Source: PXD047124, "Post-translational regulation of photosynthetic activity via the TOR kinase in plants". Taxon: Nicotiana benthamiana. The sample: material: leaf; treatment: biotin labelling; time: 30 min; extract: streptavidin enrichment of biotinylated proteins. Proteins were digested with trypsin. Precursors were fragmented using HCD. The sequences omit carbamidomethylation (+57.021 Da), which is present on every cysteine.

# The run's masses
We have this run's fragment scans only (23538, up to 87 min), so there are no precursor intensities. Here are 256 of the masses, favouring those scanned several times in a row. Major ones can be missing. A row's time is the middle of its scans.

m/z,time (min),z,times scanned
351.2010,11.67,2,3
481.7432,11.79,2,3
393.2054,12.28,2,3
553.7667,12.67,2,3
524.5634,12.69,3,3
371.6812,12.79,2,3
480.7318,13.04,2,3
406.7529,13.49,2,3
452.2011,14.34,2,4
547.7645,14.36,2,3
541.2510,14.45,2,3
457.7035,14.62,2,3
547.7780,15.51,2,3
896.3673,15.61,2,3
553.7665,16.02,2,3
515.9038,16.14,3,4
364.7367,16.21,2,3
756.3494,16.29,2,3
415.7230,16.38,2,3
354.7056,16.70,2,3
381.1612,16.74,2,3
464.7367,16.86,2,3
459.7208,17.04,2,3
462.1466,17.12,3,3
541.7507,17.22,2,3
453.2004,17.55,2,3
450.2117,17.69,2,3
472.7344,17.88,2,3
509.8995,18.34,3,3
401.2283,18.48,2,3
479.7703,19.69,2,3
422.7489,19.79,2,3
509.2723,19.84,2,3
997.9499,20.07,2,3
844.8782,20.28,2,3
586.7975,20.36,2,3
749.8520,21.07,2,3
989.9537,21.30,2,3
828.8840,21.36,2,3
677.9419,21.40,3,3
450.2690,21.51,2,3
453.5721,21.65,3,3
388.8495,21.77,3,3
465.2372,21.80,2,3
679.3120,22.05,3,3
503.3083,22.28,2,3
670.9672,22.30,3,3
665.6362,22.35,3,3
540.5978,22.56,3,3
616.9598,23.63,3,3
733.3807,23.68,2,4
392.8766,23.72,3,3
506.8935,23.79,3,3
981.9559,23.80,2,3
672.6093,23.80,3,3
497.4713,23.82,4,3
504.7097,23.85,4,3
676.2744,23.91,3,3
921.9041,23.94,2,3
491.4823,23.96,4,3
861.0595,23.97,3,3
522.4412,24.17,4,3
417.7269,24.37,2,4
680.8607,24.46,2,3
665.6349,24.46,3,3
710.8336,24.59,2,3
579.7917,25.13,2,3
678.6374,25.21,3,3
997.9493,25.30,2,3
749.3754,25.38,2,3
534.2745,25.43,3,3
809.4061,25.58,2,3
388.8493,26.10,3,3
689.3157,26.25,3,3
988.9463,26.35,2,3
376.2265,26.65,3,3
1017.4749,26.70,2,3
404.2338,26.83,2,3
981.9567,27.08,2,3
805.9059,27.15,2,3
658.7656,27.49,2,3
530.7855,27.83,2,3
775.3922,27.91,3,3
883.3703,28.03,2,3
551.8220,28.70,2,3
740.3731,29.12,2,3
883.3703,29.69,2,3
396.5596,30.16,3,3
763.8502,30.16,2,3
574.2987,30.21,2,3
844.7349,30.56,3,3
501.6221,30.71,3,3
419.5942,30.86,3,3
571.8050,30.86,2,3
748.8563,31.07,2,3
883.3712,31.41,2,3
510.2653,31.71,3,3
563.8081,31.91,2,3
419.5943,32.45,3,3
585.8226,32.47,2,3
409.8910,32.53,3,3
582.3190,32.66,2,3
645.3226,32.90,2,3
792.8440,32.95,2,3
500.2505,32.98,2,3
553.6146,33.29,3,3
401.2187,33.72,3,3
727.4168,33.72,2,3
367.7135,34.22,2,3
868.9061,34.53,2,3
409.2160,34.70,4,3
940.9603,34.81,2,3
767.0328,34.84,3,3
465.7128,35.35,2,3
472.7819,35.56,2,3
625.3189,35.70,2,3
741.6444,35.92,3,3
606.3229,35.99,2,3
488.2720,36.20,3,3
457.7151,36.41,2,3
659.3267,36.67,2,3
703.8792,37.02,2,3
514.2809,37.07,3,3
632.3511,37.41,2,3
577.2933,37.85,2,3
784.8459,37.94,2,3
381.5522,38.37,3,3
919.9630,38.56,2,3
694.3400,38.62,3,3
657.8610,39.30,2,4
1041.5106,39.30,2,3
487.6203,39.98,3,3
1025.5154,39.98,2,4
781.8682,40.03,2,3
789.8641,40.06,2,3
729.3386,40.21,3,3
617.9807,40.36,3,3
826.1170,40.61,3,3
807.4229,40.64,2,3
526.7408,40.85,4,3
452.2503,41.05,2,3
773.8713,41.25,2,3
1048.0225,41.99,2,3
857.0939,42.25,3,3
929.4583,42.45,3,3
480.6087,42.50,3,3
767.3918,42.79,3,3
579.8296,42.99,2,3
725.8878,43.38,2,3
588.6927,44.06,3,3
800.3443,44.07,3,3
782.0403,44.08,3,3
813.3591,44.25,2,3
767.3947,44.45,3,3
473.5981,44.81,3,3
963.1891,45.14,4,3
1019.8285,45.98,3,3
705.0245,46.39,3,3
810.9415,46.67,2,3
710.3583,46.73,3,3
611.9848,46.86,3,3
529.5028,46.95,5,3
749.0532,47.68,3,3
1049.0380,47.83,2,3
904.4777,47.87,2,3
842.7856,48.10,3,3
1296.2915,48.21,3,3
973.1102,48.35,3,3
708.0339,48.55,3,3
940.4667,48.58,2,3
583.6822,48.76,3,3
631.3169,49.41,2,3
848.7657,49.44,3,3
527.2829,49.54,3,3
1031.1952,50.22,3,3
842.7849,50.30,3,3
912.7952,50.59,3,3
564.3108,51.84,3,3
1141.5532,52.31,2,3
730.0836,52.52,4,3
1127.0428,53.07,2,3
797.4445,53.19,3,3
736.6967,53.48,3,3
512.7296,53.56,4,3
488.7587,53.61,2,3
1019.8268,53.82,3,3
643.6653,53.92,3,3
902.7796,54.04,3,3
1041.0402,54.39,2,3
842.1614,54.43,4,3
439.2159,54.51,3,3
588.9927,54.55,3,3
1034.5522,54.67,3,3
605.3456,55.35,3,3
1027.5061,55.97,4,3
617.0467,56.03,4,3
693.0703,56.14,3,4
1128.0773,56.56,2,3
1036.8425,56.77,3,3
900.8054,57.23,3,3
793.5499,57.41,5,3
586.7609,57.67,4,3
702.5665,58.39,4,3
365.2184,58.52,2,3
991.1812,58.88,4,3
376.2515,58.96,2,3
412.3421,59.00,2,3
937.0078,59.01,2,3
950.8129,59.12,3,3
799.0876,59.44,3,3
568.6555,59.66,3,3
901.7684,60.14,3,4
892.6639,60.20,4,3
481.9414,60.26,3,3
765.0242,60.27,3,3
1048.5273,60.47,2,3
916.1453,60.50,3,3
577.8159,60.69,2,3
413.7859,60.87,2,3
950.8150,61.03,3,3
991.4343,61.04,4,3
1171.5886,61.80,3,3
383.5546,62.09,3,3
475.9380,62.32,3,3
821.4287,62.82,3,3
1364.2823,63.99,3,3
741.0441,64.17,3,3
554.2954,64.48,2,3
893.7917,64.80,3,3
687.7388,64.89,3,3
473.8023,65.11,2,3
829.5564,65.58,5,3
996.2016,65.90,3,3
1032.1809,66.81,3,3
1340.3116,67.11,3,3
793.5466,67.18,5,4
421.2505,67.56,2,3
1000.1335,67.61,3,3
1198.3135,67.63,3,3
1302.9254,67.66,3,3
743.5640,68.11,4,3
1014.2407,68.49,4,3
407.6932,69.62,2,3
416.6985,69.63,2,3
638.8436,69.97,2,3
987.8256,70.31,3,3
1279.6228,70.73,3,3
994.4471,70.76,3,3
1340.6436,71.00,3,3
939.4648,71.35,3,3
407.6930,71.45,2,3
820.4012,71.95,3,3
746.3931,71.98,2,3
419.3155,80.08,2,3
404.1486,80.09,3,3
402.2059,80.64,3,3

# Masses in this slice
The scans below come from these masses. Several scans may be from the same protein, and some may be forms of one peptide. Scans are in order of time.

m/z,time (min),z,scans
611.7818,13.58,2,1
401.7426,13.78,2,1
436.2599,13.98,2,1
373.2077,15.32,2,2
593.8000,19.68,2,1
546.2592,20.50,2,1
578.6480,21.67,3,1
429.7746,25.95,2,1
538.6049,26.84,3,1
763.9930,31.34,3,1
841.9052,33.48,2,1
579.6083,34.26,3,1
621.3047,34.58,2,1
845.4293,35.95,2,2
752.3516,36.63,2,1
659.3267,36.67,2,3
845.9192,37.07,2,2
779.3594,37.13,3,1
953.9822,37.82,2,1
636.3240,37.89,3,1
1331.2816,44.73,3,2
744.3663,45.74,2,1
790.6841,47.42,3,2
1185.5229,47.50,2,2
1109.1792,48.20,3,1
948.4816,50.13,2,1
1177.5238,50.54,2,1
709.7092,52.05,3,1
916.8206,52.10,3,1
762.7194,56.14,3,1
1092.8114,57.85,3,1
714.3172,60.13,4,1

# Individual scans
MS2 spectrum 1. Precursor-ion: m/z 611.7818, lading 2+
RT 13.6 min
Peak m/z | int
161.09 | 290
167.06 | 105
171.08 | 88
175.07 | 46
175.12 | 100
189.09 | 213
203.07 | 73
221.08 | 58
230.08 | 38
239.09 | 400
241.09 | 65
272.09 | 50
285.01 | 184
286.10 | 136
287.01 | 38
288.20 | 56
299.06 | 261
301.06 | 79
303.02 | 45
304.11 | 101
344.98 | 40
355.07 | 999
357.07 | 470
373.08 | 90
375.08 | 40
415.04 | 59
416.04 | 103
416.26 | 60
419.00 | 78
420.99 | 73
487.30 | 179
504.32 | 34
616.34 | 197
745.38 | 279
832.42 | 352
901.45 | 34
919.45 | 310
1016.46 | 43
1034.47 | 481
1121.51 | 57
Likeliest peptide: TSDSSEEAQLR
Confidence: 75%
Ions assigned:
ion	m/z
y1+	175.12
y2+	288.20
y3+	416.26
y4+	487.30
y5+	616.34
y6+	745.38
y7+	832.42
y8+	919.45
y9+	1034.47
y10+	1121.51
b2+	189.09
b3+	304.11
y9-H2O+	1016.46
b2-H2O+	171.08
b3-H2O+	286.10
a2+	161.09
int. SS	175.07
int. SD	203.07

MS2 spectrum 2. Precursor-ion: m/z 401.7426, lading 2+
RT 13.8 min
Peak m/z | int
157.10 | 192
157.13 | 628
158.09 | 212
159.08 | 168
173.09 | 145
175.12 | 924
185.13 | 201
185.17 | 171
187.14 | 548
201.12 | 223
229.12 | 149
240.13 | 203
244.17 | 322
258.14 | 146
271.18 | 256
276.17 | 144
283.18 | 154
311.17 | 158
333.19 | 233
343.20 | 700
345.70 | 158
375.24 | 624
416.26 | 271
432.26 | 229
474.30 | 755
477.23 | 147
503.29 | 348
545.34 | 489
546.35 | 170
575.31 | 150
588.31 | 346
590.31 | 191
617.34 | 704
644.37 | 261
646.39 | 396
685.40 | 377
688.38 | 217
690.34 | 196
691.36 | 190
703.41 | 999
Likeliest peptide: VGTAVVTR
Confidence: 99%
From: Delta-1-pyrroline-5-carboxylate synthase (LOC107797411, A0A1S4AGF4, Nicotiana tabacum)
Ions assigned:
ion	m/z
y1+	175.12
y2+	276.17
y3+	375.24
y4+	474.30
y5+	545.34
y6+	646.39
y7+	703.41
b2+	157.10
b3+	258.14
y1-NH3+	158.09
y7-H2O+	685.40
y7-H2O++	343.20
b3-H2O+	240.13
b4-H2O+	311.17
int. GT	159.08
int. TA	173.09
int. VT	201.12

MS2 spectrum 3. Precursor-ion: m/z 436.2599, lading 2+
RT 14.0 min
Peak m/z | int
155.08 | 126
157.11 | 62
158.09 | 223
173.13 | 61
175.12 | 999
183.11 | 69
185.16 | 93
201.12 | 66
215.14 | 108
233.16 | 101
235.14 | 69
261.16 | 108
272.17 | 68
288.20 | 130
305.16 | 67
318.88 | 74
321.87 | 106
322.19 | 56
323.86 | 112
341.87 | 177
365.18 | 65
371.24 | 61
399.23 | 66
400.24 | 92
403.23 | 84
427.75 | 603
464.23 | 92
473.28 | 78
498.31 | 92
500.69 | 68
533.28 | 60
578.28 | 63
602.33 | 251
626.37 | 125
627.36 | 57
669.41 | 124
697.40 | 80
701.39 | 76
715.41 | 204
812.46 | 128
Likeliest peptide: RLEVQAR
Confidence: 99%
From: NAD-dependent malic enzyme, mitochondrial (LOC107806354, A0AC58UJE0, Nicotiana tabacum)
Ions assigned:
ion	m/z
y1+	175.12
y4+	473.28
y5+	602.33
y6+	715.41
b3+	399.23
b4+	498.31
b5+	626.37
b6+	697.40
y1-H2O+	157.11
y1-NH3+	158.09
a3+	371.24
a6+	669.41
precursor-NH3++	427.75

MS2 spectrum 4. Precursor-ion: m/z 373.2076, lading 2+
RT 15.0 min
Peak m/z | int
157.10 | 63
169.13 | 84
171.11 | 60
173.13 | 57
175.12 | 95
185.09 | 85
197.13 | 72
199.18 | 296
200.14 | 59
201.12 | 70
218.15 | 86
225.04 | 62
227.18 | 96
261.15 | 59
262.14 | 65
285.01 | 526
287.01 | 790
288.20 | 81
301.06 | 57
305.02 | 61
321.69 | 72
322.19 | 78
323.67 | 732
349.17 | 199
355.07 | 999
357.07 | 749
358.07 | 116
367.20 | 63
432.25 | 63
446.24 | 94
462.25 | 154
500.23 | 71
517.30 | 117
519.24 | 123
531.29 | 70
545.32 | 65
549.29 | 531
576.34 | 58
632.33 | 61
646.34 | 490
Likeliest peptide: VPSLSDK
Confidence: 95%
From: Small ribosomal subunit protein uS14c (rps14, Q3C1I0, Nicotiana sylvestris)
Ions assigned:
ion	m/z
y2+	262.14
y3+	349.17
y4+	462.25
y5+	549.29
y6+	646.34
y6++	323.67
b2+	197.13
a2+	169.13
int. PSLSD	500.23

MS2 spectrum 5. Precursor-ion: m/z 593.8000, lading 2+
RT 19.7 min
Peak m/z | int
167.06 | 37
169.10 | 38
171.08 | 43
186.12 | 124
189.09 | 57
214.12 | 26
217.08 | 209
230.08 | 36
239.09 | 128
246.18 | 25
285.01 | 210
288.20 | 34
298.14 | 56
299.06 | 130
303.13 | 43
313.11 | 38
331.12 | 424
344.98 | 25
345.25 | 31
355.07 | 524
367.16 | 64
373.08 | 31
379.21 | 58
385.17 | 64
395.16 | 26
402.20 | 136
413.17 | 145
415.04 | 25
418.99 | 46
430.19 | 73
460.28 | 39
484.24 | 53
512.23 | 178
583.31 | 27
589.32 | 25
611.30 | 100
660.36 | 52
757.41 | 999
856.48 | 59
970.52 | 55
Likeliest peptide: TDNVPAEDVVK
Confidence: 99%
From: Ribulose bisphosphate carboxylase/oxygenase activase 1, chloroplastic (Q40460, Nicotiana tabacum)
Ions assigned:
ion	m/z
y2+	246.18
y3+	345.25
y4+	460.28
y5+	589.32
y6+	660.36
y7+	757.41
y7++	379.21
y8+	856.48
y9+	970.52
b2+	217.08
b3+	331.12
b4+	430.19
b3-H2O+	313.11
b4-NH3+	413.17
a2+	189.09
a3+	303.13
a4+	402.20
int. PA	169.10
int. NV-CO	186.12
int. NV	214.12
int. DN	230.08
int. PAE	298.14
int. PAEDV	512.23
int. PAEDVV	611.30

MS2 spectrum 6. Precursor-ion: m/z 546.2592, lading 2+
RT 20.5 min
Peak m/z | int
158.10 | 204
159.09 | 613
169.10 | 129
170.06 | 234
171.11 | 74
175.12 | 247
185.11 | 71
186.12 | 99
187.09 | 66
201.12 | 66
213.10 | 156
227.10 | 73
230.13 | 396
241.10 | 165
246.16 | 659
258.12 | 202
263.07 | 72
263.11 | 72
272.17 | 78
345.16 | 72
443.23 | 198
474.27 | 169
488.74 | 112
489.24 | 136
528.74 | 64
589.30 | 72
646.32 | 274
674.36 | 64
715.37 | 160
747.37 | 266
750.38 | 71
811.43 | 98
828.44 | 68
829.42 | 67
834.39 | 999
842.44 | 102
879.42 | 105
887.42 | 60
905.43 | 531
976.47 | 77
Likeliest peptide: WASTGDIDAR
Confidence: 99%
From: Delta-1-pyrroline-5-carboxylate synthase (LOC107797411, A0A1S4AGF4, Nicotiana tabacum)
Ions assigned:
ion	m/z
y1+	175.12
y2+	246.16
y4+	474.27
y5+	589.30
y6+	646.32
y7+	747.37
y8+	834.39
y9+	905.43
b2+	258.12
b3+	345.16
y9-H2O+	887.42
a2+	230.13
immonium W	159.09

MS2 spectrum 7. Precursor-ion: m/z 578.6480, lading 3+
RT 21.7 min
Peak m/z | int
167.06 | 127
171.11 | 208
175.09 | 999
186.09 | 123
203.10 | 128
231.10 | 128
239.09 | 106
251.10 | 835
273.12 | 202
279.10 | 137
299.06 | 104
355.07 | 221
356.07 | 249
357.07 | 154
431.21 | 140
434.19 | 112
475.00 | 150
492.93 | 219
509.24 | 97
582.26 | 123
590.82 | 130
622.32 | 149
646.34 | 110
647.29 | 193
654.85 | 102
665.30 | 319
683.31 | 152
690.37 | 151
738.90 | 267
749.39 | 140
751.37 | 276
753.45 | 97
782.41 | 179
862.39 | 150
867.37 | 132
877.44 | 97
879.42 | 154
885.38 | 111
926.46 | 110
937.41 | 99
Likeliest peptide: VASPAQAQEVHAELRK
Confidence: 90%
From: Triosephosphate isomerase, cytosolic (LOC104240174, A0A1U7XMH5, Nicotiana sylvestris)
Ions assigned:
ion	m/z
y10++	590.82
y11++	654.85
y12++	690.37
y13++	738.90
y13+++	492.93
y14++	782.41
b2+	171.11
y11-NH3++	646.34

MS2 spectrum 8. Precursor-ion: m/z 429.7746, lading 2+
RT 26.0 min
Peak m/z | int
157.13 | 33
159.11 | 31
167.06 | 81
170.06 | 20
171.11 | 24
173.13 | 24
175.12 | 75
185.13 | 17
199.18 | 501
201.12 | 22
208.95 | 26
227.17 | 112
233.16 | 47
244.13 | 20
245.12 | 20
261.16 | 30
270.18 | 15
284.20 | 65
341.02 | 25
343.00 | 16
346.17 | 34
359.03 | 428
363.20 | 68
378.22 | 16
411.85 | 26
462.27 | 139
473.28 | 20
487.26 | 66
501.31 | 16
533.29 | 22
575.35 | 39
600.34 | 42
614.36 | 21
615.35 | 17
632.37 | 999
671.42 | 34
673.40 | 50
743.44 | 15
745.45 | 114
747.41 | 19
Likeliest peptide: LIGLVTSR
Confidence: 99%
From: Delta-1-pyrroline-5-carboxylate synthase (LOC107797411, A0A1S4AGF4, Nicotiana tabacum)
Ions assigned:
ion	m/z
y1+	175.12
y3+	363.20
y4+	462.27
y5+	575.35
y6+	632.37
y7+	745.45
b2+	227.17
b3+	284.20
y2-NH3+	245.12
y3-NH3+	346.17
y6-H2O+	614.36
y6-NH3+	615.35
a2+	199.18
int. IG	171.11
int. VT-CO	173.13
int. VT	201.12
int. GLV	270.18

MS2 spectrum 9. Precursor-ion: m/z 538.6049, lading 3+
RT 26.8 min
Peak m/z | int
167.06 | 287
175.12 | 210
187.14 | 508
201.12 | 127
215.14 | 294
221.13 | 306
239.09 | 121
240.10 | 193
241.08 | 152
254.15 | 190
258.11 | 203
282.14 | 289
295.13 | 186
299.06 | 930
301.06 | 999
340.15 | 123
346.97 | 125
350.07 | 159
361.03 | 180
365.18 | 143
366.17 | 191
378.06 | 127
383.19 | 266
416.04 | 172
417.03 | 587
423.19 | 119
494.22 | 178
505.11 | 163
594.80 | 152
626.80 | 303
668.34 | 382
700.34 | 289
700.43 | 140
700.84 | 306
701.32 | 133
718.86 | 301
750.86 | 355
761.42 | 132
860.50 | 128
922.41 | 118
Likeliest peptide: ITFYQDRPDIM(+15.99)AK
Confidence: 90%
From: Puromycin-sensitive aminopeptidase (LOC107782212, A0A1S3Z262, Nicotiana tabacum)
Ions assigned:
ion	m/z
y3+	365.18
y10++	626.80
y11++	700.34
y12++	750.86
b2+	215.14
y2-NH3+	201.12
y10-CH4SO++	594.80
y11-CH4SO++	668.34
y12-CH4SO++	718.86
a2+	187.14
y11++ M+1	700.84

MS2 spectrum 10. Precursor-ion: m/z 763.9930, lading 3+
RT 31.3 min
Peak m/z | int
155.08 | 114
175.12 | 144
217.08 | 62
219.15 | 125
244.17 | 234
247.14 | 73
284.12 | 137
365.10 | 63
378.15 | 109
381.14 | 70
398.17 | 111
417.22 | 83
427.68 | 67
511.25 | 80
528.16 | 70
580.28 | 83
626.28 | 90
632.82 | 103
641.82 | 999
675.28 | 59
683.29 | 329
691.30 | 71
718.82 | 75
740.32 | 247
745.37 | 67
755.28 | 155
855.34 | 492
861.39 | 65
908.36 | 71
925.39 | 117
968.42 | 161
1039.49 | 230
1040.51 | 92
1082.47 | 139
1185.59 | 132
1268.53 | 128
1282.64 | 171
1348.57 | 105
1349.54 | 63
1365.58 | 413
Likeliest peptide: YCGM(+15.99)LNVAPGENLDCYNQR
Confidence: 99%
From: Acidic endochitinase Q (P17514, Nicotiana tabacum)
Ions assigned:
ion	m/z
y1+	175.12
y3+	417.22
y4+	580.28
y5+	740.32
y6+	855.34
y7+	968.42
y8+	1082.47
y10+	1268.53
y11+	1365.58
y11++	683.29
y12++	718.82
b4+	528.16
b6+	755.28
b8+	925.39
y11-NH3+	1348.57
b8-CH4SO+	861.39
b8-NH3+	908.36
int. PG	155.08
int. PGE	284.12
int. CGM(+15.99)	365.10
int. PGEN	398.17
int. PGENL	511.25
int. PGENLD	626.28

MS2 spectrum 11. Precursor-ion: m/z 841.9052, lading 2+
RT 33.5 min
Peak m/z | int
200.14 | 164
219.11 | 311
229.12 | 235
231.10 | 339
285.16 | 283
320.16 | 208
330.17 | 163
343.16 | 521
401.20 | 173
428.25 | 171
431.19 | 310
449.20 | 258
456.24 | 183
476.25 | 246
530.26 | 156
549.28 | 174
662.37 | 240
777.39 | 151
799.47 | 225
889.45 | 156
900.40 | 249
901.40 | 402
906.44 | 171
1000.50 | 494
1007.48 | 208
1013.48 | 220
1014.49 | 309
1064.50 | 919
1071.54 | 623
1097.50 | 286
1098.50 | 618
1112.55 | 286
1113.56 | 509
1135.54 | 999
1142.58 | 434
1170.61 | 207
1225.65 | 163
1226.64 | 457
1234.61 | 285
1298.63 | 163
Likeliest peptide: FATEVAGTEDLGM(+15.99)LGR
Confidence: 99%
From: NADH dehydrogenase [ubiquinone] iron-sulfur protein 1, mitochondrial (LOC104211220, A0A1U7UR17, Nicotiana sylvestris)
Ions assigned:
ion	m/z
y5+	549.28
y6+	662.37
y8+	906.44
y9+	1007.48
y10+	1064.50
y11+	1135.54
y12+	1234.61
b2+	219.11
b3+	320.16
b4+	449.20
y10-CH4SO+	1000.50
y11-CH4SO+	1071.54
y12-CH4SO+	1170.61
b4-H2O+	431.19
b5-H2O+	530.26
int. TEV	330.17
int. ATEV	401.20

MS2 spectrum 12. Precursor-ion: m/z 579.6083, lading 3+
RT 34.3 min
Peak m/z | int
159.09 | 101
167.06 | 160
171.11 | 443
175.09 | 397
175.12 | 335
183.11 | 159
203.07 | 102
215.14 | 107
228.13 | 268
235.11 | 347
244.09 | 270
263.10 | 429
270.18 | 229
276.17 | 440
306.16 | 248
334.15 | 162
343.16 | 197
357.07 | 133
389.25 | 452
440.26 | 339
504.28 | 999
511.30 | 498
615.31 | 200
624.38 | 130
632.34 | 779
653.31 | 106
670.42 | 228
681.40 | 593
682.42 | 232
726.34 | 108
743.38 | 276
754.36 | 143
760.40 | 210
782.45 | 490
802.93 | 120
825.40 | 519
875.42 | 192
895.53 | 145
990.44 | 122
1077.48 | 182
Likeliest peptide: GLVQDFSDDQQDITR
Confidence: 99%
From: Ribulose bisphosphate carboxylase/oxygenase activase 1, chloroplastic (Q40460, Nicotiana tabacum)
Ions assigned:
ion	m/z
y1+	175.12
y2+	276.17
y3+	389.25
y4+	504.28
y5+	632.34
y6+	760.40
y7+	875.42
y9+	1077.48
b2+	171.11
b3+	270.18
y5-NH3+	615.31
int. SD	203.07
int. IT	215.14
int. VQ	228.13
int. FS	235.11
int. QD	244.09
int. DF	263.10
int. VQD	343.16

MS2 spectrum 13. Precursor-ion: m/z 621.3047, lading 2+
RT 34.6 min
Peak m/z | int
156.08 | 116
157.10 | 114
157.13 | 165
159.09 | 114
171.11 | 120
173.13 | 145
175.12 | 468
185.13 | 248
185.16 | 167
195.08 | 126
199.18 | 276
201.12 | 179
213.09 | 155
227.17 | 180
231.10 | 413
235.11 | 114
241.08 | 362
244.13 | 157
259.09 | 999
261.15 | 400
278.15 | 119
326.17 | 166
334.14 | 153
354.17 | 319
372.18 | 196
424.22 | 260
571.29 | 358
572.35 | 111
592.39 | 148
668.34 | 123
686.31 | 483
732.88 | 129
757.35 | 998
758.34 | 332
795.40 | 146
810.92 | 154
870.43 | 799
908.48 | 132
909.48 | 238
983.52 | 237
Likeliest peptide: EEILADFYNK
Confidence: 99%
From: Puromycin-sensitive aminopeptidase (LOC107782212, A0A1S3Z262, Nicotiana tabacum)
Ions assigned:
ion	m/z
y2+	261.15
y3+	424.22
y4+	571.29
y5+	686.31
y6+	757.35
y7+	870.43
y8+	983.52
b2+	259.09
b3+	372.18
y2-NH3+	244.13
b2-H2O+	241.08
b3-H2O+	354.17
a2+	231.10
int. LA-CO	157.13
int. LA	185.13
int. IL-CO	199.18
int. IL	227.17
int. ADF	334.14

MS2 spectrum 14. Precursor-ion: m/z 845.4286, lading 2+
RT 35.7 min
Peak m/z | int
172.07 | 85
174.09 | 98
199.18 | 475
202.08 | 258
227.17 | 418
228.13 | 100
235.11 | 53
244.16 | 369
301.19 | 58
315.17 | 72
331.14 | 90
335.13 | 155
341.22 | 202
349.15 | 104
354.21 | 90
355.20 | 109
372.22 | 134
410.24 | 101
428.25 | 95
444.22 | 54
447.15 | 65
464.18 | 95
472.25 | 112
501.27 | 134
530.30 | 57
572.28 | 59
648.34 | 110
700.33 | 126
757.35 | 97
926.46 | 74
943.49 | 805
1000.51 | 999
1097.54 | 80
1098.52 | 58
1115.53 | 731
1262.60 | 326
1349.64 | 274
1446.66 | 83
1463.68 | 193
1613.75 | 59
Likeliest peptide: LLNSFDGPPTFEQPK
Confidence: 99%
From: Ribulose bisphosphate carboxylase/oxygenase activase 1, chloroplastic (Q40460, Nicotiana tabacum) (or a close relative)
Ions assigned:
ion	m/z
y2+	244.16
y3+	372.22
y4+	501.27
y5+	648.34
y8+	943.49
y8++	472.25
y9+	1000.51
y10+	1115.53
y11+	1262.60
y12+	1349.64
y13+	1463.68
b2+	227.17
b3+	341.22
b4+	428.25
y3-H2O+	354.21
y3-NH3+	355.20
y8-NH3+	926.46
b4-H2O+	410.24
a2+	199.18
int. NS-CO	174.09
int. NS	202.08
int. LN	228.13
int. SF	235.11
int. LNS	315.17
int. NSF-H2O	331.14
int. NSF	349.15
int. NSFD	464.18
int. PPTFEQ	700.33

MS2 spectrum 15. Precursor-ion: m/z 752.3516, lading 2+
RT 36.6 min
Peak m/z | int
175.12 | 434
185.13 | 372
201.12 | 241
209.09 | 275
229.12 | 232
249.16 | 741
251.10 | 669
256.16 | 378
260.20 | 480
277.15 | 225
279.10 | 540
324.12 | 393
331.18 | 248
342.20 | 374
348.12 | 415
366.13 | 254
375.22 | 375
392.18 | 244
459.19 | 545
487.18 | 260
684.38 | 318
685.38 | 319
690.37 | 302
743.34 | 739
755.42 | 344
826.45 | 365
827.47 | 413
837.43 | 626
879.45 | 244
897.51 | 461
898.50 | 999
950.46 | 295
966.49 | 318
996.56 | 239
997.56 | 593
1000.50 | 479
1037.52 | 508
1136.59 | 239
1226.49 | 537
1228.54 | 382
Likeliest peptide: QPDYYFDTVDLK
Confidence: 90%
From: Puromycin-sensitive aminopeptidase (LOC107782212, A0A1S3Z262, Nicotiana tabacum)
Ions assigned:
ion	m/z
y2+	260.20
y3+	375.22
y6+	690.37
y7+	837.43
y8+	1000.50
b2-NH3+	209.09
b3-NH3+	324.12
b4-NH3+	487.18
b10-H2O+	1226.49
precursor-H2O++	743.34

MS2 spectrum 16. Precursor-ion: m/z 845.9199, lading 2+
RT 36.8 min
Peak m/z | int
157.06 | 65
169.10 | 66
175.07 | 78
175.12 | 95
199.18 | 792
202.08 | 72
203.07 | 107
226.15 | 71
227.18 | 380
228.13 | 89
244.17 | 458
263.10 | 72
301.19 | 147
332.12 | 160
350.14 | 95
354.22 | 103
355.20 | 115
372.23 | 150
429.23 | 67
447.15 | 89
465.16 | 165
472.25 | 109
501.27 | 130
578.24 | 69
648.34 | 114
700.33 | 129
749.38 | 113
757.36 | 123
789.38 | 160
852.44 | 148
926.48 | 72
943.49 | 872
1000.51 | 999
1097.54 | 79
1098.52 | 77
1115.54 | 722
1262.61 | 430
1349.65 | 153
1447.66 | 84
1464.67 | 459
Compared with scan 14, the neutral mass is about 0.98 Da heavier. Shared peaks include scan 14's y4+, y5+, y8+, y8++, y9+, y10+, y11+ and y12+. Shifted by that mass: scan 14's b4+ to 429.23, y13+ to 1464.67.
Likeliest peptide: LLN(+0.98)SFDGPPTFEQPK
Confidence: 99%
From: Ribulose bisphosphate carboxylase/oxygenase activase 1, chloroplastic (Q40460, Nicotiana tabacum) (or a close relative)
Ions assigned:
ion	m/z
y2+	244.17
y3+	372.23
y4+	501.27
y5+	648.34
y6+	749.38
y8+	943.49
y8++	472.25
y9+	1000.51
y10+	1115.54
y11+	1262.61
y12+	1349.65
y13+	1464.67
y14++	789.38
b2+	227.18
b4+	429.23
b13+	1447.66
y2-H2O+	226.15
y3-H2O+	354.22
y3-NH3+	355.20
y8-NH3+	926.48
y10-H2O+	1097.54
y10-NH3+	1098.52
a2+	199.18
int. N(+0.98)S-CO	175.07
int. N(+0.98)S	203.07
int. FD	263.10
int. N(+0.98)SF-H2O	332.12
int. N(+0.98)SF	350.14
int. N(+0.98)SFD	465.16
int. PPTFEQ	700.33

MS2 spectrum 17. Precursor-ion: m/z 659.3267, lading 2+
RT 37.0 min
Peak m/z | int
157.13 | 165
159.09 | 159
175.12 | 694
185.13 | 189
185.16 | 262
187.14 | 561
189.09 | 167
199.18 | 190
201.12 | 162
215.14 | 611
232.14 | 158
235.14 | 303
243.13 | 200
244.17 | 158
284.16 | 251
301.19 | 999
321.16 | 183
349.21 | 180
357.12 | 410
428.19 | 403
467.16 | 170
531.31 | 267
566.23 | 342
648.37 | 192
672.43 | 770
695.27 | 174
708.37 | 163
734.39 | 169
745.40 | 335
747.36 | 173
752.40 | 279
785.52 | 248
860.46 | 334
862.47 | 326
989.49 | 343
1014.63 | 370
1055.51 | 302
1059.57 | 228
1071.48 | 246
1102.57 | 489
Likeliest peptide: EESNLDVWLGR
Confidence: 90%
From: Stress enhanced protein 1, chloroplastic (LOC104220884, A0A1U7W7C2, Nicotiana sylvestris)
Ions assigned:
ion	m/z
y1+	175.12
y2+	232.14
y4+	531.31
y6+	745.40
y9+	1059.57
immonium W	159.09

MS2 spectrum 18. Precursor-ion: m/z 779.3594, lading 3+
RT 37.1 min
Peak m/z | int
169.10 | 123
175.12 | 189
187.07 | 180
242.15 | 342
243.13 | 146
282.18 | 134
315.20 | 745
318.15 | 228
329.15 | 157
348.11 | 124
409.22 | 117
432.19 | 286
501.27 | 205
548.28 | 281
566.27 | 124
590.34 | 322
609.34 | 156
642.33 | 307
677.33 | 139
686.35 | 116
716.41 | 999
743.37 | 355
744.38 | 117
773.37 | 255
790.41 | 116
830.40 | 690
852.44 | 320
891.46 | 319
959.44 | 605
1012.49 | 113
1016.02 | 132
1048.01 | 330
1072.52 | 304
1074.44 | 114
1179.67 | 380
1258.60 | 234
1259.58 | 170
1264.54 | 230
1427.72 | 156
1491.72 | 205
Likeliest peptide: M(+15.99)GINPIMM(+15.99)SAGELESGNAGEPAK
Confidence: 95%
Other contenders: M(+15.99)GINPIM(+15.99)MSAGELESGNAGEPAK, probability 5%
These differ only in where the modification sits.
From: Ribulose bisphosphate carboxylase/oxygenase activase 1, chloroplastic (Q40460, Nicotiana tabacum) (or a close relative)
Ions assigned, taking the likeliest candidate:
ion	m/z
y3+	315.20
y5+	501.27
y7+	686.35
y8+	743.37
y9+	830.40
y10+	959.44
y11+	1072.52
y13+	1258.60
b3+	318.15
b4+	432.19
b6+	642.33
b7+	773.37
b12+	1264.54
int. PA	169.10
int. GE	187.07
int. EL	243.13

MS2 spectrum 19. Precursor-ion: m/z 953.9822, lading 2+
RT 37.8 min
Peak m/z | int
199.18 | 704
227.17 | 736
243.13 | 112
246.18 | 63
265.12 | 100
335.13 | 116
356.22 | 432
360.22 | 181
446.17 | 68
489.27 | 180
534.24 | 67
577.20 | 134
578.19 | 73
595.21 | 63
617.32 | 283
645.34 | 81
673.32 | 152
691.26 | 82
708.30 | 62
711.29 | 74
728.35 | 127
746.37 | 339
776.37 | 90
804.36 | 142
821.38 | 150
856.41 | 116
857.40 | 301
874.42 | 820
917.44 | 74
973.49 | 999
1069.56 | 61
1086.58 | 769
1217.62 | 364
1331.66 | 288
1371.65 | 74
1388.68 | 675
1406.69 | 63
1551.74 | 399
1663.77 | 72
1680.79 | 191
Likeliest peptide: LLEYGNMLVQEQENVK
Confidence: 99%
From: Ribulose bisphosphate carboxylase/oxygenase activase 1, chloroplastic (Q40460, Nicotiana tabacum) (or a close relative)
Ions assigned:
ion	m/z
y2+	246.18
y3+	360.22
y4+	489.27
y5+	617.32
y6+	746.37
y7+	874.42
y8+	973.49
y9+	1086.58
y10+	1217.62
y11+	1331.66
y12+	1388.68
y13+	1551.74
y14+	1680.79
b2+	227.17
b3+	356.22
b7+	821.38
y7-H2O+	856.41
y7-NH3+	857.40
y9-NH3+	1069.56
y12-NH3+	1371.65
y14-NH3+	1663.77
b7-NH3+	804.36
b8-NH3+	917.44
a2+	199.18
int. LE	243.13
int. YGN	335.13

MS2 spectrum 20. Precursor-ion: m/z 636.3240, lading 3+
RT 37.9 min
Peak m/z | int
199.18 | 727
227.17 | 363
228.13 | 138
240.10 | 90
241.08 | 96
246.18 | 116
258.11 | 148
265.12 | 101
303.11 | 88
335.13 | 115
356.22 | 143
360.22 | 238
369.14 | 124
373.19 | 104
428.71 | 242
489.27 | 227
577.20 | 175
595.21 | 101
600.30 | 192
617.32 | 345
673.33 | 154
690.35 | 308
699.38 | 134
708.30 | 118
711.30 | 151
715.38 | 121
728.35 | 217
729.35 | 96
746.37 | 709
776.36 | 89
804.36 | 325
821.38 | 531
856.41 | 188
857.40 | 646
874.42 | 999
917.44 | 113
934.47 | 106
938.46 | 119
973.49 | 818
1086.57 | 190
Same neutral mass as scan 19, at another charge and at about the same time. Shared peaks include that scan's y2+, y3+, y4+, y5+, y6+, y7+, y8+ and y9+.
Likeliest peptide: LLEYGNMLVQEQENVK
Confidence: 99%
From: Ribulose bisphosphate carboxylase/oxygenase activase 1, chloroplastic (Q40460, Nicotiana tabacum) (or a close relative)
Ions assigned:
ion	m/z
y2+	246.18
y3+	360.22
y4+	489.27
y5+	617.32
y6+	746.37
y7+	874.42
y8+	973.49
y9+	1086.57
b2+	227.17
b3+	356.22
b7+	821.38
b8+	934.47
y5-NH3+	600.30
y6-H2O+	728.35
y6-NH3+	729.35
y7-H2O+	856.41
y7-NH3+	857.40
y7-H2O++	428.71
b7-NH3+	804.36
b8-NH3+	917.44
a2+	199.18
int. VQ	228.13
int. QE-H2O	240.10
int. QE	258.11
int. GNM	303.11
int. YGN	335.13

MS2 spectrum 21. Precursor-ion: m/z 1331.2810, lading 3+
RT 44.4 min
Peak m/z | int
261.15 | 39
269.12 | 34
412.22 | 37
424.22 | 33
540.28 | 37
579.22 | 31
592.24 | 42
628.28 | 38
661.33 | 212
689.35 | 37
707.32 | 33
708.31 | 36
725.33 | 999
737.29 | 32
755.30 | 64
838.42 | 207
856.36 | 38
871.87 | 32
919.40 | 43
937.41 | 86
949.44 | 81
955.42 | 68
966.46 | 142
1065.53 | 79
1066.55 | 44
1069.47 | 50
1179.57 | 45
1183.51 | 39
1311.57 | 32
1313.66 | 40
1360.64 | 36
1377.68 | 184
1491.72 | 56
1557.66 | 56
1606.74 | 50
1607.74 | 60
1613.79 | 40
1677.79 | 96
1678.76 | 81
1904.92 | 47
Likeliest peptide: MGGTTQYTVNNQM(+31.99)VNATLMNIADNPTNVQLPGM(+15.99)YNK
Confidence: 20%
Other contenders: M(+31.99)GGTTQYTVNNQMVNATLMNIADNPTNVQLPGM(+15.99)YNK, probability 10%
These differ only in where the modification sits.
From: Ribulose bisphosphate carboxylase/oxygenase activase 1, chloroplastic (Q40460, Nicotiana tabacum) (or a close relative), if the peptide is right
Ions assigned, taking the likeliest candidate:
ion	m/z
y2+	261.15
y3+	424.22
y5+	628.28
y6+	725.33
y7+	838.42
y8+	966.46
y9+	1065.53
y10+	1179.57
y12+	1377.68
y12++	689.35
y13+	1491.72
y14+	1606.74
y15+	1677.79
y17+	1904.92
b14+	1557.66
y6-CH4SO+	661.33
y6-NH3+	708.31
y8-NH3+	949.44
y12-NH3+	1360.64
y15-CH4SO+	1613.79
int. PTNVQ	540.28
int. PGM(+15.99)YN	579.22
y14+ M+1	1607.74

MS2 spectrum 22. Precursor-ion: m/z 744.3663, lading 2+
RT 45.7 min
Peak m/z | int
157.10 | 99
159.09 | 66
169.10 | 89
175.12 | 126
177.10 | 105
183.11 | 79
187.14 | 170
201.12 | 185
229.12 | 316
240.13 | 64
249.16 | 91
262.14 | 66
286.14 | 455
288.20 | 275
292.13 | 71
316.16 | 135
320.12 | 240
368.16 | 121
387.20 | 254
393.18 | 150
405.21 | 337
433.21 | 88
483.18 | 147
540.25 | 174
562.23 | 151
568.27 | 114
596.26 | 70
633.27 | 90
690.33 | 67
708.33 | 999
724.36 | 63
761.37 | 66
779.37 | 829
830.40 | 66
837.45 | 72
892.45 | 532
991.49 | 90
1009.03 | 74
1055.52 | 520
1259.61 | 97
Likeliest peptide: LDGFYIAPAFMDK
Confidence: 99%
From: Ribulose bisphosphate carboxylase/oxygenase activase 1, chloroplastic (Q40460, Nicotiana tabacum)
Ions assigned:
ion	m/z
y2+	262.14
y3+	393.18
y4+	540.25
y6+	708.33
y7+	779.37
y8+	892.45
y9+	1055.52
y11+	1259.61
b2+	229.12
b3+	286.14
b4+	433.21
b5+	596.26
y6-H2O+	690.33
a2+	201.12
a4+	405.21
a5+	568.27
int. AP	169.10
int. APA	240.13
int. PAF	316.16
int. DGF	320.12
int. GFY	368.16
int. APAF	387.20
int. DGFY	483.18
int. PAFMD	562.23

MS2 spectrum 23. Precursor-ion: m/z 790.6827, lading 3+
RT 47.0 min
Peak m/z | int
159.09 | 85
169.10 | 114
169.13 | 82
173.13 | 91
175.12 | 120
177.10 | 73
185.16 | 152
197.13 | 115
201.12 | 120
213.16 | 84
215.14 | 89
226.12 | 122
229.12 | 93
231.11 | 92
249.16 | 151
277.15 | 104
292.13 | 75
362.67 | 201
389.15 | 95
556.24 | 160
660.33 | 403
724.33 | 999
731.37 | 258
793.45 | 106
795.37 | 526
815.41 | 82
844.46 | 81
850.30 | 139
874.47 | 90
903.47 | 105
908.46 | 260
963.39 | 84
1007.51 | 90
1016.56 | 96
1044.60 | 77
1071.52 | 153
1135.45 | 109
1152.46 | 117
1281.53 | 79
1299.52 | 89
Likeliest peptide: QYNMDNTLDGFYIAPAFM(+15.99)DK
Confidence: 40%
From: a variant or close relative of Ribulose bisphosphate carboxylase/oxygenase activase 1, chloroplastic (Q40460, Nicotiana tabacum), if the peptide is right
Ions assigned:
ion	m/z
y4+	556.24
y6+	724.33
y6++	362.67
y7+	795.37
y8+	908.46
y9+	1071.52
b2+	292.13
b10+	1152.46
b11+	1299.52
y6-CH4SO+	660.33
y7-CH4SO+	731.37
y8-CH4SO+	844.46
y9-CH4SO+	1007.51
b3-NH3+	389.15
b7-NH3+	850.30
b8-NH3+	963.39
b10-NH3+	1135.45
b11-H2O+	1281.53
int. AP	169.10
int. TL-H2O	197.13
int. LD-CO	201.12
int. TL	215.14
int. LD	229.12
int. YI-CO	249.16
int. YI	277.15

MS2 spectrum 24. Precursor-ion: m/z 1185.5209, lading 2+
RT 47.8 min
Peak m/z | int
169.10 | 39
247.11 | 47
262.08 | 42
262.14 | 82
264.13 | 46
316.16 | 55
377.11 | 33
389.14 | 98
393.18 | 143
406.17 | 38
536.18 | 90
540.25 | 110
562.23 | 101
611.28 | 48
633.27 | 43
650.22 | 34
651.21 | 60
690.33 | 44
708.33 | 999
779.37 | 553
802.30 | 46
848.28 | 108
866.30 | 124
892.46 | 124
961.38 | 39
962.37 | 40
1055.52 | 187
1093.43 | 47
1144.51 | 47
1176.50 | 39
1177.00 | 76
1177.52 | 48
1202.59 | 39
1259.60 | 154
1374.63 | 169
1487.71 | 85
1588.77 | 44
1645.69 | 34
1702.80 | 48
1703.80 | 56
Against scan 22, the neutral mass is about 882.31 Da heavier. Recurring here: scan 22's y2+, y3+, y4+, y6+, y7+, y8+, y9+ and y11+.
Likeliest peptide: QYNM(+15.99)DNTLDGFYIAPAFMDK
Confidence: 99%
From: a variant or close relative of Ribulose bisphosphate carboxylase/oxygenase activase 1, chloroplastic (Q40460, Nicotiana tabacum)
Ions assigned:
ion	m/z
y2+	262.14
y3+	393.18
y4+	540.25
y5+	611.28
y6+	708.33
y7+	779.37
y8+	892.46
y9+	1055.52
y10+	1202.59
y11+	1259.60
y12+	1374.63
y13+	1487.71
y14+	1588.77
y15+	1702.80
b3+	406.17
y6-H2O+	690.33
b3-NH3+	389.14
b4-NH3+	536.18
b5-H2O+	650.22
b7-NH3+	866.30
b9-H2O+	1093.43
b14-NH3+	1645.69
a2+	264.13
precursor-NH3++	1177.00
int. AP	169.10
int. NM(+15.99)	262.08
int. PAF	316.16
int. NM(+15.99)D	377.11
int. PAFMD	562.23
y15+ M+1	1703.80

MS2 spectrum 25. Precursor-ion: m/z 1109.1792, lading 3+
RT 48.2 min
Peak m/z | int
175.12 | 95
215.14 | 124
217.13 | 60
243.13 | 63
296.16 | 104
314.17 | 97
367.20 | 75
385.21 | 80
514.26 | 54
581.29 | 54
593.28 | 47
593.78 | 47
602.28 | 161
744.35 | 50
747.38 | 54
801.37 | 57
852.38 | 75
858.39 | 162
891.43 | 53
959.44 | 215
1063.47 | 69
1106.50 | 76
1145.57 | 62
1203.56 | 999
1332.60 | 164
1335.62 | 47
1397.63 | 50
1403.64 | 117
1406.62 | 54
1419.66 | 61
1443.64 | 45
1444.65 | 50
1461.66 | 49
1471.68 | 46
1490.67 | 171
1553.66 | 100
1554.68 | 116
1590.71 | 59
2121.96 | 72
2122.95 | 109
Likeliest peptide: EIAAFFGQTSHETTGGSLSAEPFTGGYCFVR at M+1
Confidence: 95%
Other contenders: EIAAFFGQ(+0.98)TSHETTGGSLSAEPFTGGYCFVR, probability 5%
Deamidation and a 13C precursor both add about 1 Da.
From: Acidic endochitinase Q (P17514, Nicotiana tabacum)
Ions assigned, taking the likeliest candidate:
ion	m/z
y1+	175.12
y4+	581.29
y5+	744.35
y6+	801.37
y7+	858.39
y8+	959.44
y9+	1106.50
y10+	1203.56
y10++	602.28
y11+	1332.60
y12+	1403.64
y13+	1490.67
b2+	243.13
b3+	314.17
b4+	385.21
b13+	1419.66
b21+	2121.96
y10-H2O++	593.28
y10-NH3++	593.78
y27-H2O++	1461.66
b3-H2O+	296.16
b4-H2O+	367.20
b5-H2O+	514.26
b17-H2O++	852.38
b28-H2O++	1443.64
a2+	215.14
b21+ M+1	2122.95

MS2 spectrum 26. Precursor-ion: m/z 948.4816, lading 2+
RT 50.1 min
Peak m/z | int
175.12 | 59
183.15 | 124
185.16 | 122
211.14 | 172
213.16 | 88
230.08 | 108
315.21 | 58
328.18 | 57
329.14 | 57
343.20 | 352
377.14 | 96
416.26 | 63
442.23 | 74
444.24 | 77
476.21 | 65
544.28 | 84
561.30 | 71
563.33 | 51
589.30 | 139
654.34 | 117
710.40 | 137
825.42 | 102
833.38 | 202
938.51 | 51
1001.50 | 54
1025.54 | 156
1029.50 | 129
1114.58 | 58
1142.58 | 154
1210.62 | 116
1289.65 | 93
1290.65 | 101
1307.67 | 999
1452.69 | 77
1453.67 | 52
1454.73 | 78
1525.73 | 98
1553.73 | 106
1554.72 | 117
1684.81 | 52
Likeliest peptide: IVDNFPGQSIDFFGALR
Confidence: 90%
From: Ribulose bisphosphate carboxylase/oxygenase activase 1, chloroplastic (Q40460, Nicotiana tabacum)
Ions assigned:
ion	m/z
y1+	175.12
y4+	416.26
y5+	563.33
y6+	710.40
y7+	825.42
y8+	938.51
y9+	1025.54
y11+	1210.62
y12+	1307.67
y12++	654.34
y13+	1454.73
b2+	213.16
b3+	328.18
b4+	442.23
b5+	589.30
y12-H2O+	1289.65
y12-NH3+	1290.65
a2+	185.16
a5+	561.30
int. DN	230.08
int. VDN	329.14
int. DNF	377.14
int. VDNF	476.21

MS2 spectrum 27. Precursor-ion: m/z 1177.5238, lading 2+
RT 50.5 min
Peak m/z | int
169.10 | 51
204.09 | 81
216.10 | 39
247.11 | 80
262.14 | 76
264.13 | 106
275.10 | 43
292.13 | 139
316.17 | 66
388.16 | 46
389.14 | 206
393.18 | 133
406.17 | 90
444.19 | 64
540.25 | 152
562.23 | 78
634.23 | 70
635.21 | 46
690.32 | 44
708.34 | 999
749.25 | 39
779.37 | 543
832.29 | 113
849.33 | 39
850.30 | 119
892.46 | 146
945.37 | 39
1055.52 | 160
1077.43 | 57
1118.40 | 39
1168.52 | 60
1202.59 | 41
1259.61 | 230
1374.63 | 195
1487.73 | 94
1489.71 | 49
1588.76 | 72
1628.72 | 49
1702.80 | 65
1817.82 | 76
Compared with scan 24, the neutral mass is about 15.99 Da lighter. Recurring here: scan 24's y8+, y9+, y10+, y11+, y12+, y13+, y14+ and y15+.
Likeliest peptide: QYNMDNTLDGFYIAPAFMDK
Confidence: 99%
From: a variant or close relative of Ribulose bisphosphate carboxylase/oxygenase activase 1, chloroplastic (Q40460, Nicotiana tabacum)
Ions assigned:
ion	m/z
y2+	262.14
y3+	393.18
y4+	540.25
y6+	708.34
y7+	779.37
y8+	892.46
y9+	1055.52
y10+	1202.59
y11+	1259.61
y12+	1374.63
y13+	1487.73
y14+	1588.76
y15+	1702.80
y16+	1817.82
b2+	292.13
b3+	406.17
y6-H2O+	690.32
b2-NH3+	275.10
b3-H2O+	388.16
b3-NH3+	389.14
b5-H2O+	634.23
b5-NH3+	635.21
b6-NH3+	749.25
b7-H2O+	849.33
b7-NH3+	850.30
b9-H2O+	1077.43
a2+	264.13
precursor-H2O++	1168.52
int. AP	169.10
int. NT	216.10
int. PAF	316.17
int. PAFMD	562.23

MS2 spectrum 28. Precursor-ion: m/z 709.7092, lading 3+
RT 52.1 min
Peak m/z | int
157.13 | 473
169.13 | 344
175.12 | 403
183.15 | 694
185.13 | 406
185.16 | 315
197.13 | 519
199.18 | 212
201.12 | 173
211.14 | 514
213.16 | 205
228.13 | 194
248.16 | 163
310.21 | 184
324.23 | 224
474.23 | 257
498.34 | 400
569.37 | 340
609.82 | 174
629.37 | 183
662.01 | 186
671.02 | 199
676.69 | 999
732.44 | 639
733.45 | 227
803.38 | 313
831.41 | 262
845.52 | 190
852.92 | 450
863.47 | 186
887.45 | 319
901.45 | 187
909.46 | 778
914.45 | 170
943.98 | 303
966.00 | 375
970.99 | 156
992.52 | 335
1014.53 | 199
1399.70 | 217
Likeliest peptide: VPIIVTGNDFSTLYAPLIR plus a calcium ion in place of two protons (+37.947 Da), site not determined
Confidence: 90%
From: Ribulose bisphosphate carboxylase/oxygenase activase 1, chloroplastic (Q40460, Nicotiana tabacum) (or a close relative)
Ions assigned:
ion	m/z
y1+	175.12
y4+	498.34
y5+	569.37
y6+	732.44
y7+	845.52
y14++	803.38
y15++	852.92
y16++	909.46
y17++	966.00
y18++	1014.53
y18+++	676.69
b2+	197.13
b3+	310.21
a2+	169.13
int. PII	324.23

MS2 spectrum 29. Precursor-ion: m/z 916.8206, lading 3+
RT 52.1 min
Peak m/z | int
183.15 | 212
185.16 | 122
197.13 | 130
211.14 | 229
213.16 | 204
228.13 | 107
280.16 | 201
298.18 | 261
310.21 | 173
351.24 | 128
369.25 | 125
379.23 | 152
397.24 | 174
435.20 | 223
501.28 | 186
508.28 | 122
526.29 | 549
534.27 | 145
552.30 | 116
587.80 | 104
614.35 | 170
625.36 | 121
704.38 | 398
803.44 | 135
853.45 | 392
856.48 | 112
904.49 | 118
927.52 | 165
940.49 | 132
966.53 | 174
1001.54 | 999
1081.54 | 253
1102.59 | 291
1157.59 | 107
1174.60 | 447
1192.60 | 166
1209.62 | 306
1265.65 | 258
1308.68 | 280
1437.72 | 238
Likeliest peptide: VLIENIEEYAPIVYTPTVGLVCQK
Confidence: 90%
From: NAD-dependent malic enzyme, mitochondrial (LOC107806354, A0AC58UJE0, Nicotiana tabacum)
Ions assigned:
ion	m/z
y3+	435.20
y4+	534.27
y6+	704.38
y7+	803.44
y8+	904.49
y9+	1001.54
y9++	501.28
y10+	1102.59
y11+	1265.65
b2+	213.16
b8+	940.49
b10+	1174.60
b5-NH3+	552.30
b10-NH3+	1157.59
a2+	185.16
int. PI-CO	183.15
int. PI	211.14
int. NI	228.13
int. PTV-H2O	280.16
int. PTV	298.18
int. PIV	310.21
int. VGLV	369.25

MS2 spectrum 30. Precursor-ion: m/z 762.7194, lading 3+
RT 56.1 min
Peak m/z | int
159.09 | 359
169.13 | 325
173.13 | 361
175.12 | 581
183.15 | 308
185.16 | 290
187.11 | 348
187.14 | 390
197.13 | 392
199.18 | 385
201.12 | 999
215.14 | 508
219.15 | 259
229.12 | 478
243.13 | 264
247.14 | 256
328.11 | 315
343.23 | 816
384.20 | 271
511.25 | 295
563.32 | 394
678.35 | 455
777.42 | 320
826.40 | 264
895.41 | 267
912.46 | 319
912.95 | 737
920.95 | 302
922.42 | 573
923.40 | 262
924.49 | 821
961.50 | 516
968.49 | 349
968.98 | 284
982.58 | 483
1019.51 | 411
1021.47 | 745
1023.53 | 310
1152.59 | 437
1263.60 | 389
Likeliest peptide: VHFPNPDDVIEVFVDGYPVK
Confidence: 98%
From: NADH dehydrogenase [ubiquinone] iron-sulfur protein 1, mitochondrial (LOC104211220, A0A1U7UR17, Nicotiana sylvestris)
Ions assigned:
ion	m/z
y3+	343.23
y5+	563.32
y6+	678.35
y7+	777.42
y8+	924.49
y10+	1152.59
b3+	384.20
b8+	922.42
b9+	1021.47
b9++	511.25
b11+	1263.60
int. PDD	328.11

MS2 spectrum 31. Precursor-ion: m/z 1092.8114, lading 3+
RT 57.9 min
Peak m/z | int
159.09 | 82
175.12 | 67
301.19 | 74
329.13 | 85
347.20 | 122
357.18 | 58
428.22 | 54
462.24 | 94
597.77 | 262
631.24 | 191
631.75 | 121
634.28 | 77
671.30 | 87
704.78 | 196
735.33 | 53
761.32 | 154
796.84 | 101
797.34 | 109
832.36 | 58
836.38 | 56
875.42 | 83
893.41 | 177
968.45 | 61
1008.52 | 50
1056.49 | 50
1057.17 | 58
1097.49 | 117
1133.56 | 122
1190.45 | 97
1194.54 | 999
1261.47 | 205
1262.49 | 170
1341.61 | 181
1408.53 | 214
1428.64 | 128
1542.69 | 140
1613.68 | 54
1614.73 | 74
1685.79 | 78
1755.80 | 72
Likeliest peptide: CPAN(+0.98)GFYTYDAFIAAANSFPGFGTTGDDTAR
Confidence: 85%
From: Acidic endochitinase Q (P17514, Nicotiana tabacum)
Ions assigned:
ion	m/z
y1+	175.12
y3+	347.20
y4+	462.24
y6+	634.28
y7+	735.33
y8+	836.38
y9+	893.41
y11+	1097.49
y12+	1194.54
y12++	597.77
y13+	1341.61
y13++	671.30
y14+	1428.64
y15+	1542.69
y18+	1755.80
b3+	329.13
b10+	1190.45
b11+	1261.47
b12+	1408.53

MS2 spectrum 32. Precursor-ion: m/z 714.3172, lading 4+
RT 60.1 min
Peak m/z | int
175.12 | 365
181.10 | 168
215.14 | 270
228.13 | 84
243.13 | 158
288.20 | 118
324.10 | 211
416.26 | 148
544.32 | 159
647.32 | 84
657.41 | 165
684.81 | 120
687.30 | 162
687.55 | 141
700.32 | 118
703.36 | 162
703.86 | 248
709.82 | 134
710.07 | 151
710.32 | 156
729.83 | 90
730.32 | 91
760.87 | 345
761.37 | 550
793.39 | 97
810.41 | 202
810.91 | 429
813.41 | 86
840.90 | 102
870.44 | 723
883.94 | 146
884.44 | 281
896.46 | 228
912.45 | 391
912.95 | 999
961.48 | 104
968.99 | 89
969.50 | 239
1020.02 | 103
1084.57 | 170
Likeliest peptide: unidentified

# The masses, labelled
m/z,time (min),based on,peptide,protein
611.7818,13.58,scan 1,TSDSSEEAQLR (uncertain),-
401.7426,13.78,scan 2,VGTAVVTR,Delta-1-pyrroline-5-carboxylate synthase (A0A1S4AGF4)
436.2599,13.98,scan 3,RLEVQAR,"NAD-dependent malic enzyme, mitochondrial (A0AC58UJE0)"
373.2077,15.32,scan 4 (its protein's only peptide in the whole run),VPSLSDK,rps14 (rests on one peptide)
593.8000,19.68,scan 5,TDNVPAEDVVK,"Ribulose bisphosphate carboxylase/oxygenase activase 1, chloroplastic (Q40460)"
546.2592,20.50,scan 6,WASTGDIDAR,Delta-1-pyrroline-5-carboxylate synthase (A0A1S4AGF4)
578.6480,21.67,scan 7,VASPAQAQEVHAELRK,"Triosephosphate isomerase, cytosolic (A0A1U7XMH5)"
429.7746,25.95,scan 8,LIGLVTSR,Delta-1-pyrroline-5-carboxylate synthase (A0A1S4AGF4)
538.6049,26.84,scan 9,ITFYQDRPDIM(+15.99)AK,Puromycin-sensitive aminopeptidase (A0A1S3Z262)
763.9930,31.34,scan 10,YCGM(+15.99)LNVAPGENLDCYNQR,Acidic endochitinase Q (P17514)
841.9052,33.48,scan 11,FATEVAGTEDLGM(+15.99)LGR,"NADH dehydrogenase [ubiquinone] iron-sulfur protein 1, mitochondrial (A0A1U7UR17)"
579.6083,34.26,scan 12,GLVQDFSDDQQDITR,"Ribulose bisphosphate carboxylase/oxygenase activase 1, chloroplastic (Q40460)"
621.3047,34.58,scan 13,EEILADFYNK,Puromycin-sensitive aminopeptidase (A0A1S3Z262)
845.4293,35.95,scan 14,LLNSFDGPPTFEQPK,"Ribulose bisphosphate carboxylase/oxygenase activase 1, chloroplastic (Q40460) (or a close relative)"
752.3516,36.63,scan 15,QPDYYFDTVDLK,Puromycin-sensitive aminopeptidase (A0A1S3Z262)
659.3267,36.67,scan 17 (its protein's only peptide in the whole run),EESNLDVWLGR,"Stress enhanced protein 1, chloroplastic (A0A1U7W7C2) (rests on one peptide)"
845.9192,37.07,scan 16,LLN(+0.98)SFDGPPTFEQPK,"Ribulose bisphosphate carboxylase/oxygenase activase 1, chloroplastic (Q40460) (or a close relative)"
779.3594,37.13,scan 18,M(+15.99)GINPIMM(+15.99)SAGELESGNAGEPAK (site uncertain),"Ribulose bisphosphate carboxylase/oxygenase activase 1, chloroplastic (Q40460) (or a close relative)"
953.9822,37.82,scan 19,LLEYGNMLVQEQENVK,"Ribulose bisphosphate carboxylase/oxygenase activase 1, chloroplastic (Q40460) (or a close relative)"
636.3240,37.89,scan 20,LLEYGNMLVQEQENVK,"Ribulose bisphosphate carboxylase/oxygenase activase 1, chloroplastic (Q40460) (or a close relative)"
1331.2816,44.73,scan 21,MGGTTQYTVNNQM(+31.99)VNATLMNIADNPTNVQLPGM(+15.99)YNK (only a guess),"Ribulose bisphosphate carboxylase/oxygenase activase 1, chloroplastic (Q40460) (or a close relative), if the peptide is right"
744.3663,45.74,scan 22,LDGFYIAPAFMDK,"Ribulose bisphosphate carboxylase/oxygenase activase 1, chloroplastic (Q40460)"
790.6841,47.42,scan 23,QYNMDNTLDGFYIAPAFM(+15.99)DK (only a guess),"a variant or close relative of Ribulose bisphosphate carboxylase/oxygenase activase 1, chloroplastic (Q40460), if the peptide is right"
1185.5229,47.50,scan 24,QYNM(+15.99)DNTLDGFYIAPAFMDK,"a variant or close relative of Ribulose bisphosphate carboxylase/oxygenase activase 1, chloroplastic (Q40460)"
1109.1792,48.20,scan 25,EIAAFFGQTSHETTGGSLSAEPFTGGYCFVR at M+1,Acidic endochitinase Q (P17514)
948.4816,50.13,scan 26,IVDNFPGQSIDFFGALR,"Ribulose bisphosphate carboxylase/oxygenase activase 1, chloroplastic (Q40460)"
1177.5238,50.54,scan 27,QYNMDNTLDGFYIAPAFMDK,"a variant or close relative of Ribulose bisphosphate carboxylase/oxygenase activase 1, chloroplastic (Q40460)"
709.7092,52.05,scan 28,VPIIVTGNDFSTLYAPLIR with a calcium ion in place of two protons (+37.947 Da) (unlocalised),"Ribulose bisphosphate carboxylase/oxygenase activase 1, chloroplastic (Q40460) (or a close relative)"
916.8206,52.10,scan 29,VLIENIEEYAPIVYTPTVGLVCQK,"NAD-dependent malic enzyme, mitochondrial (A0AC58UJE0)"
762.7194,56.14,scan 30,VHFPNPDDVIEVFVDGYPVK,"NADH dehydrogenase [ubiquinone] iron-sulfur protein 1, mitochondrial (A0A1U7UR17)"
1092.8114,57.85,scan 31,CPAN(+0.98)GFYTYDAFIAAANSFPGFGTTGDDTAR,Acidic endochitinase Q (P17514)
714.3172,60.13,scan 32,unassigned,-

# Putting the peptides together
- Scans 2, 6 and 8: 3 peptides of Delta-1-pyrroline-5-carboxylate synthase (LOC107797411, A0A1S4AGF4, Nicotiana tabacum). These scans cover residues 21-28, 291-300 and 468-475 of its 721 residues.
- Scans 3 and 29: 2 peptides of NAD-dependent malic enzyme, mitochondrial (LOC107806354, A0AC58UJE0, Nicotiana tabacum). These scans cover residues 97-103 and 132-155 of its 625 residues.
- Scans 5, 12, 14, 16, 18, 19, 20, 22, 24, 26, 27 and 28: 9 peptides of Ribulose bisphosphate carboxylase/oxygenase activase 1, chloroplastic (Q40460, Nicotiana tabacum) or of its close relatives. Scans 21 and 23 may belong here too.
- Scans 9, 13 and 15: 3 peptides of Puromycin-sensitive aminopeptidase (LOC107782212, A0A1S3Z262, Nicotiana tabacum). These scans cover residues 107-118, 224-236 and 838-847 of its 979 residues.
- Scans 10, 25 and 31: 3 peptides of Acidic endochitinase Q (P17514, Nicotiana tabacum). These scans cover residues 48-78, 81-111 and 230-248 of its 253 residues.
- Scans 11 and 30: 2 peptides of NADH dehydrogenase [ubiquinone] iron-sulfur protein 1, mitochondrial (LOC104211220, A0A1U7UR17, Nicotiana sylvestris). These scans cover residues 60-79 and 222-237 of its 739 residues.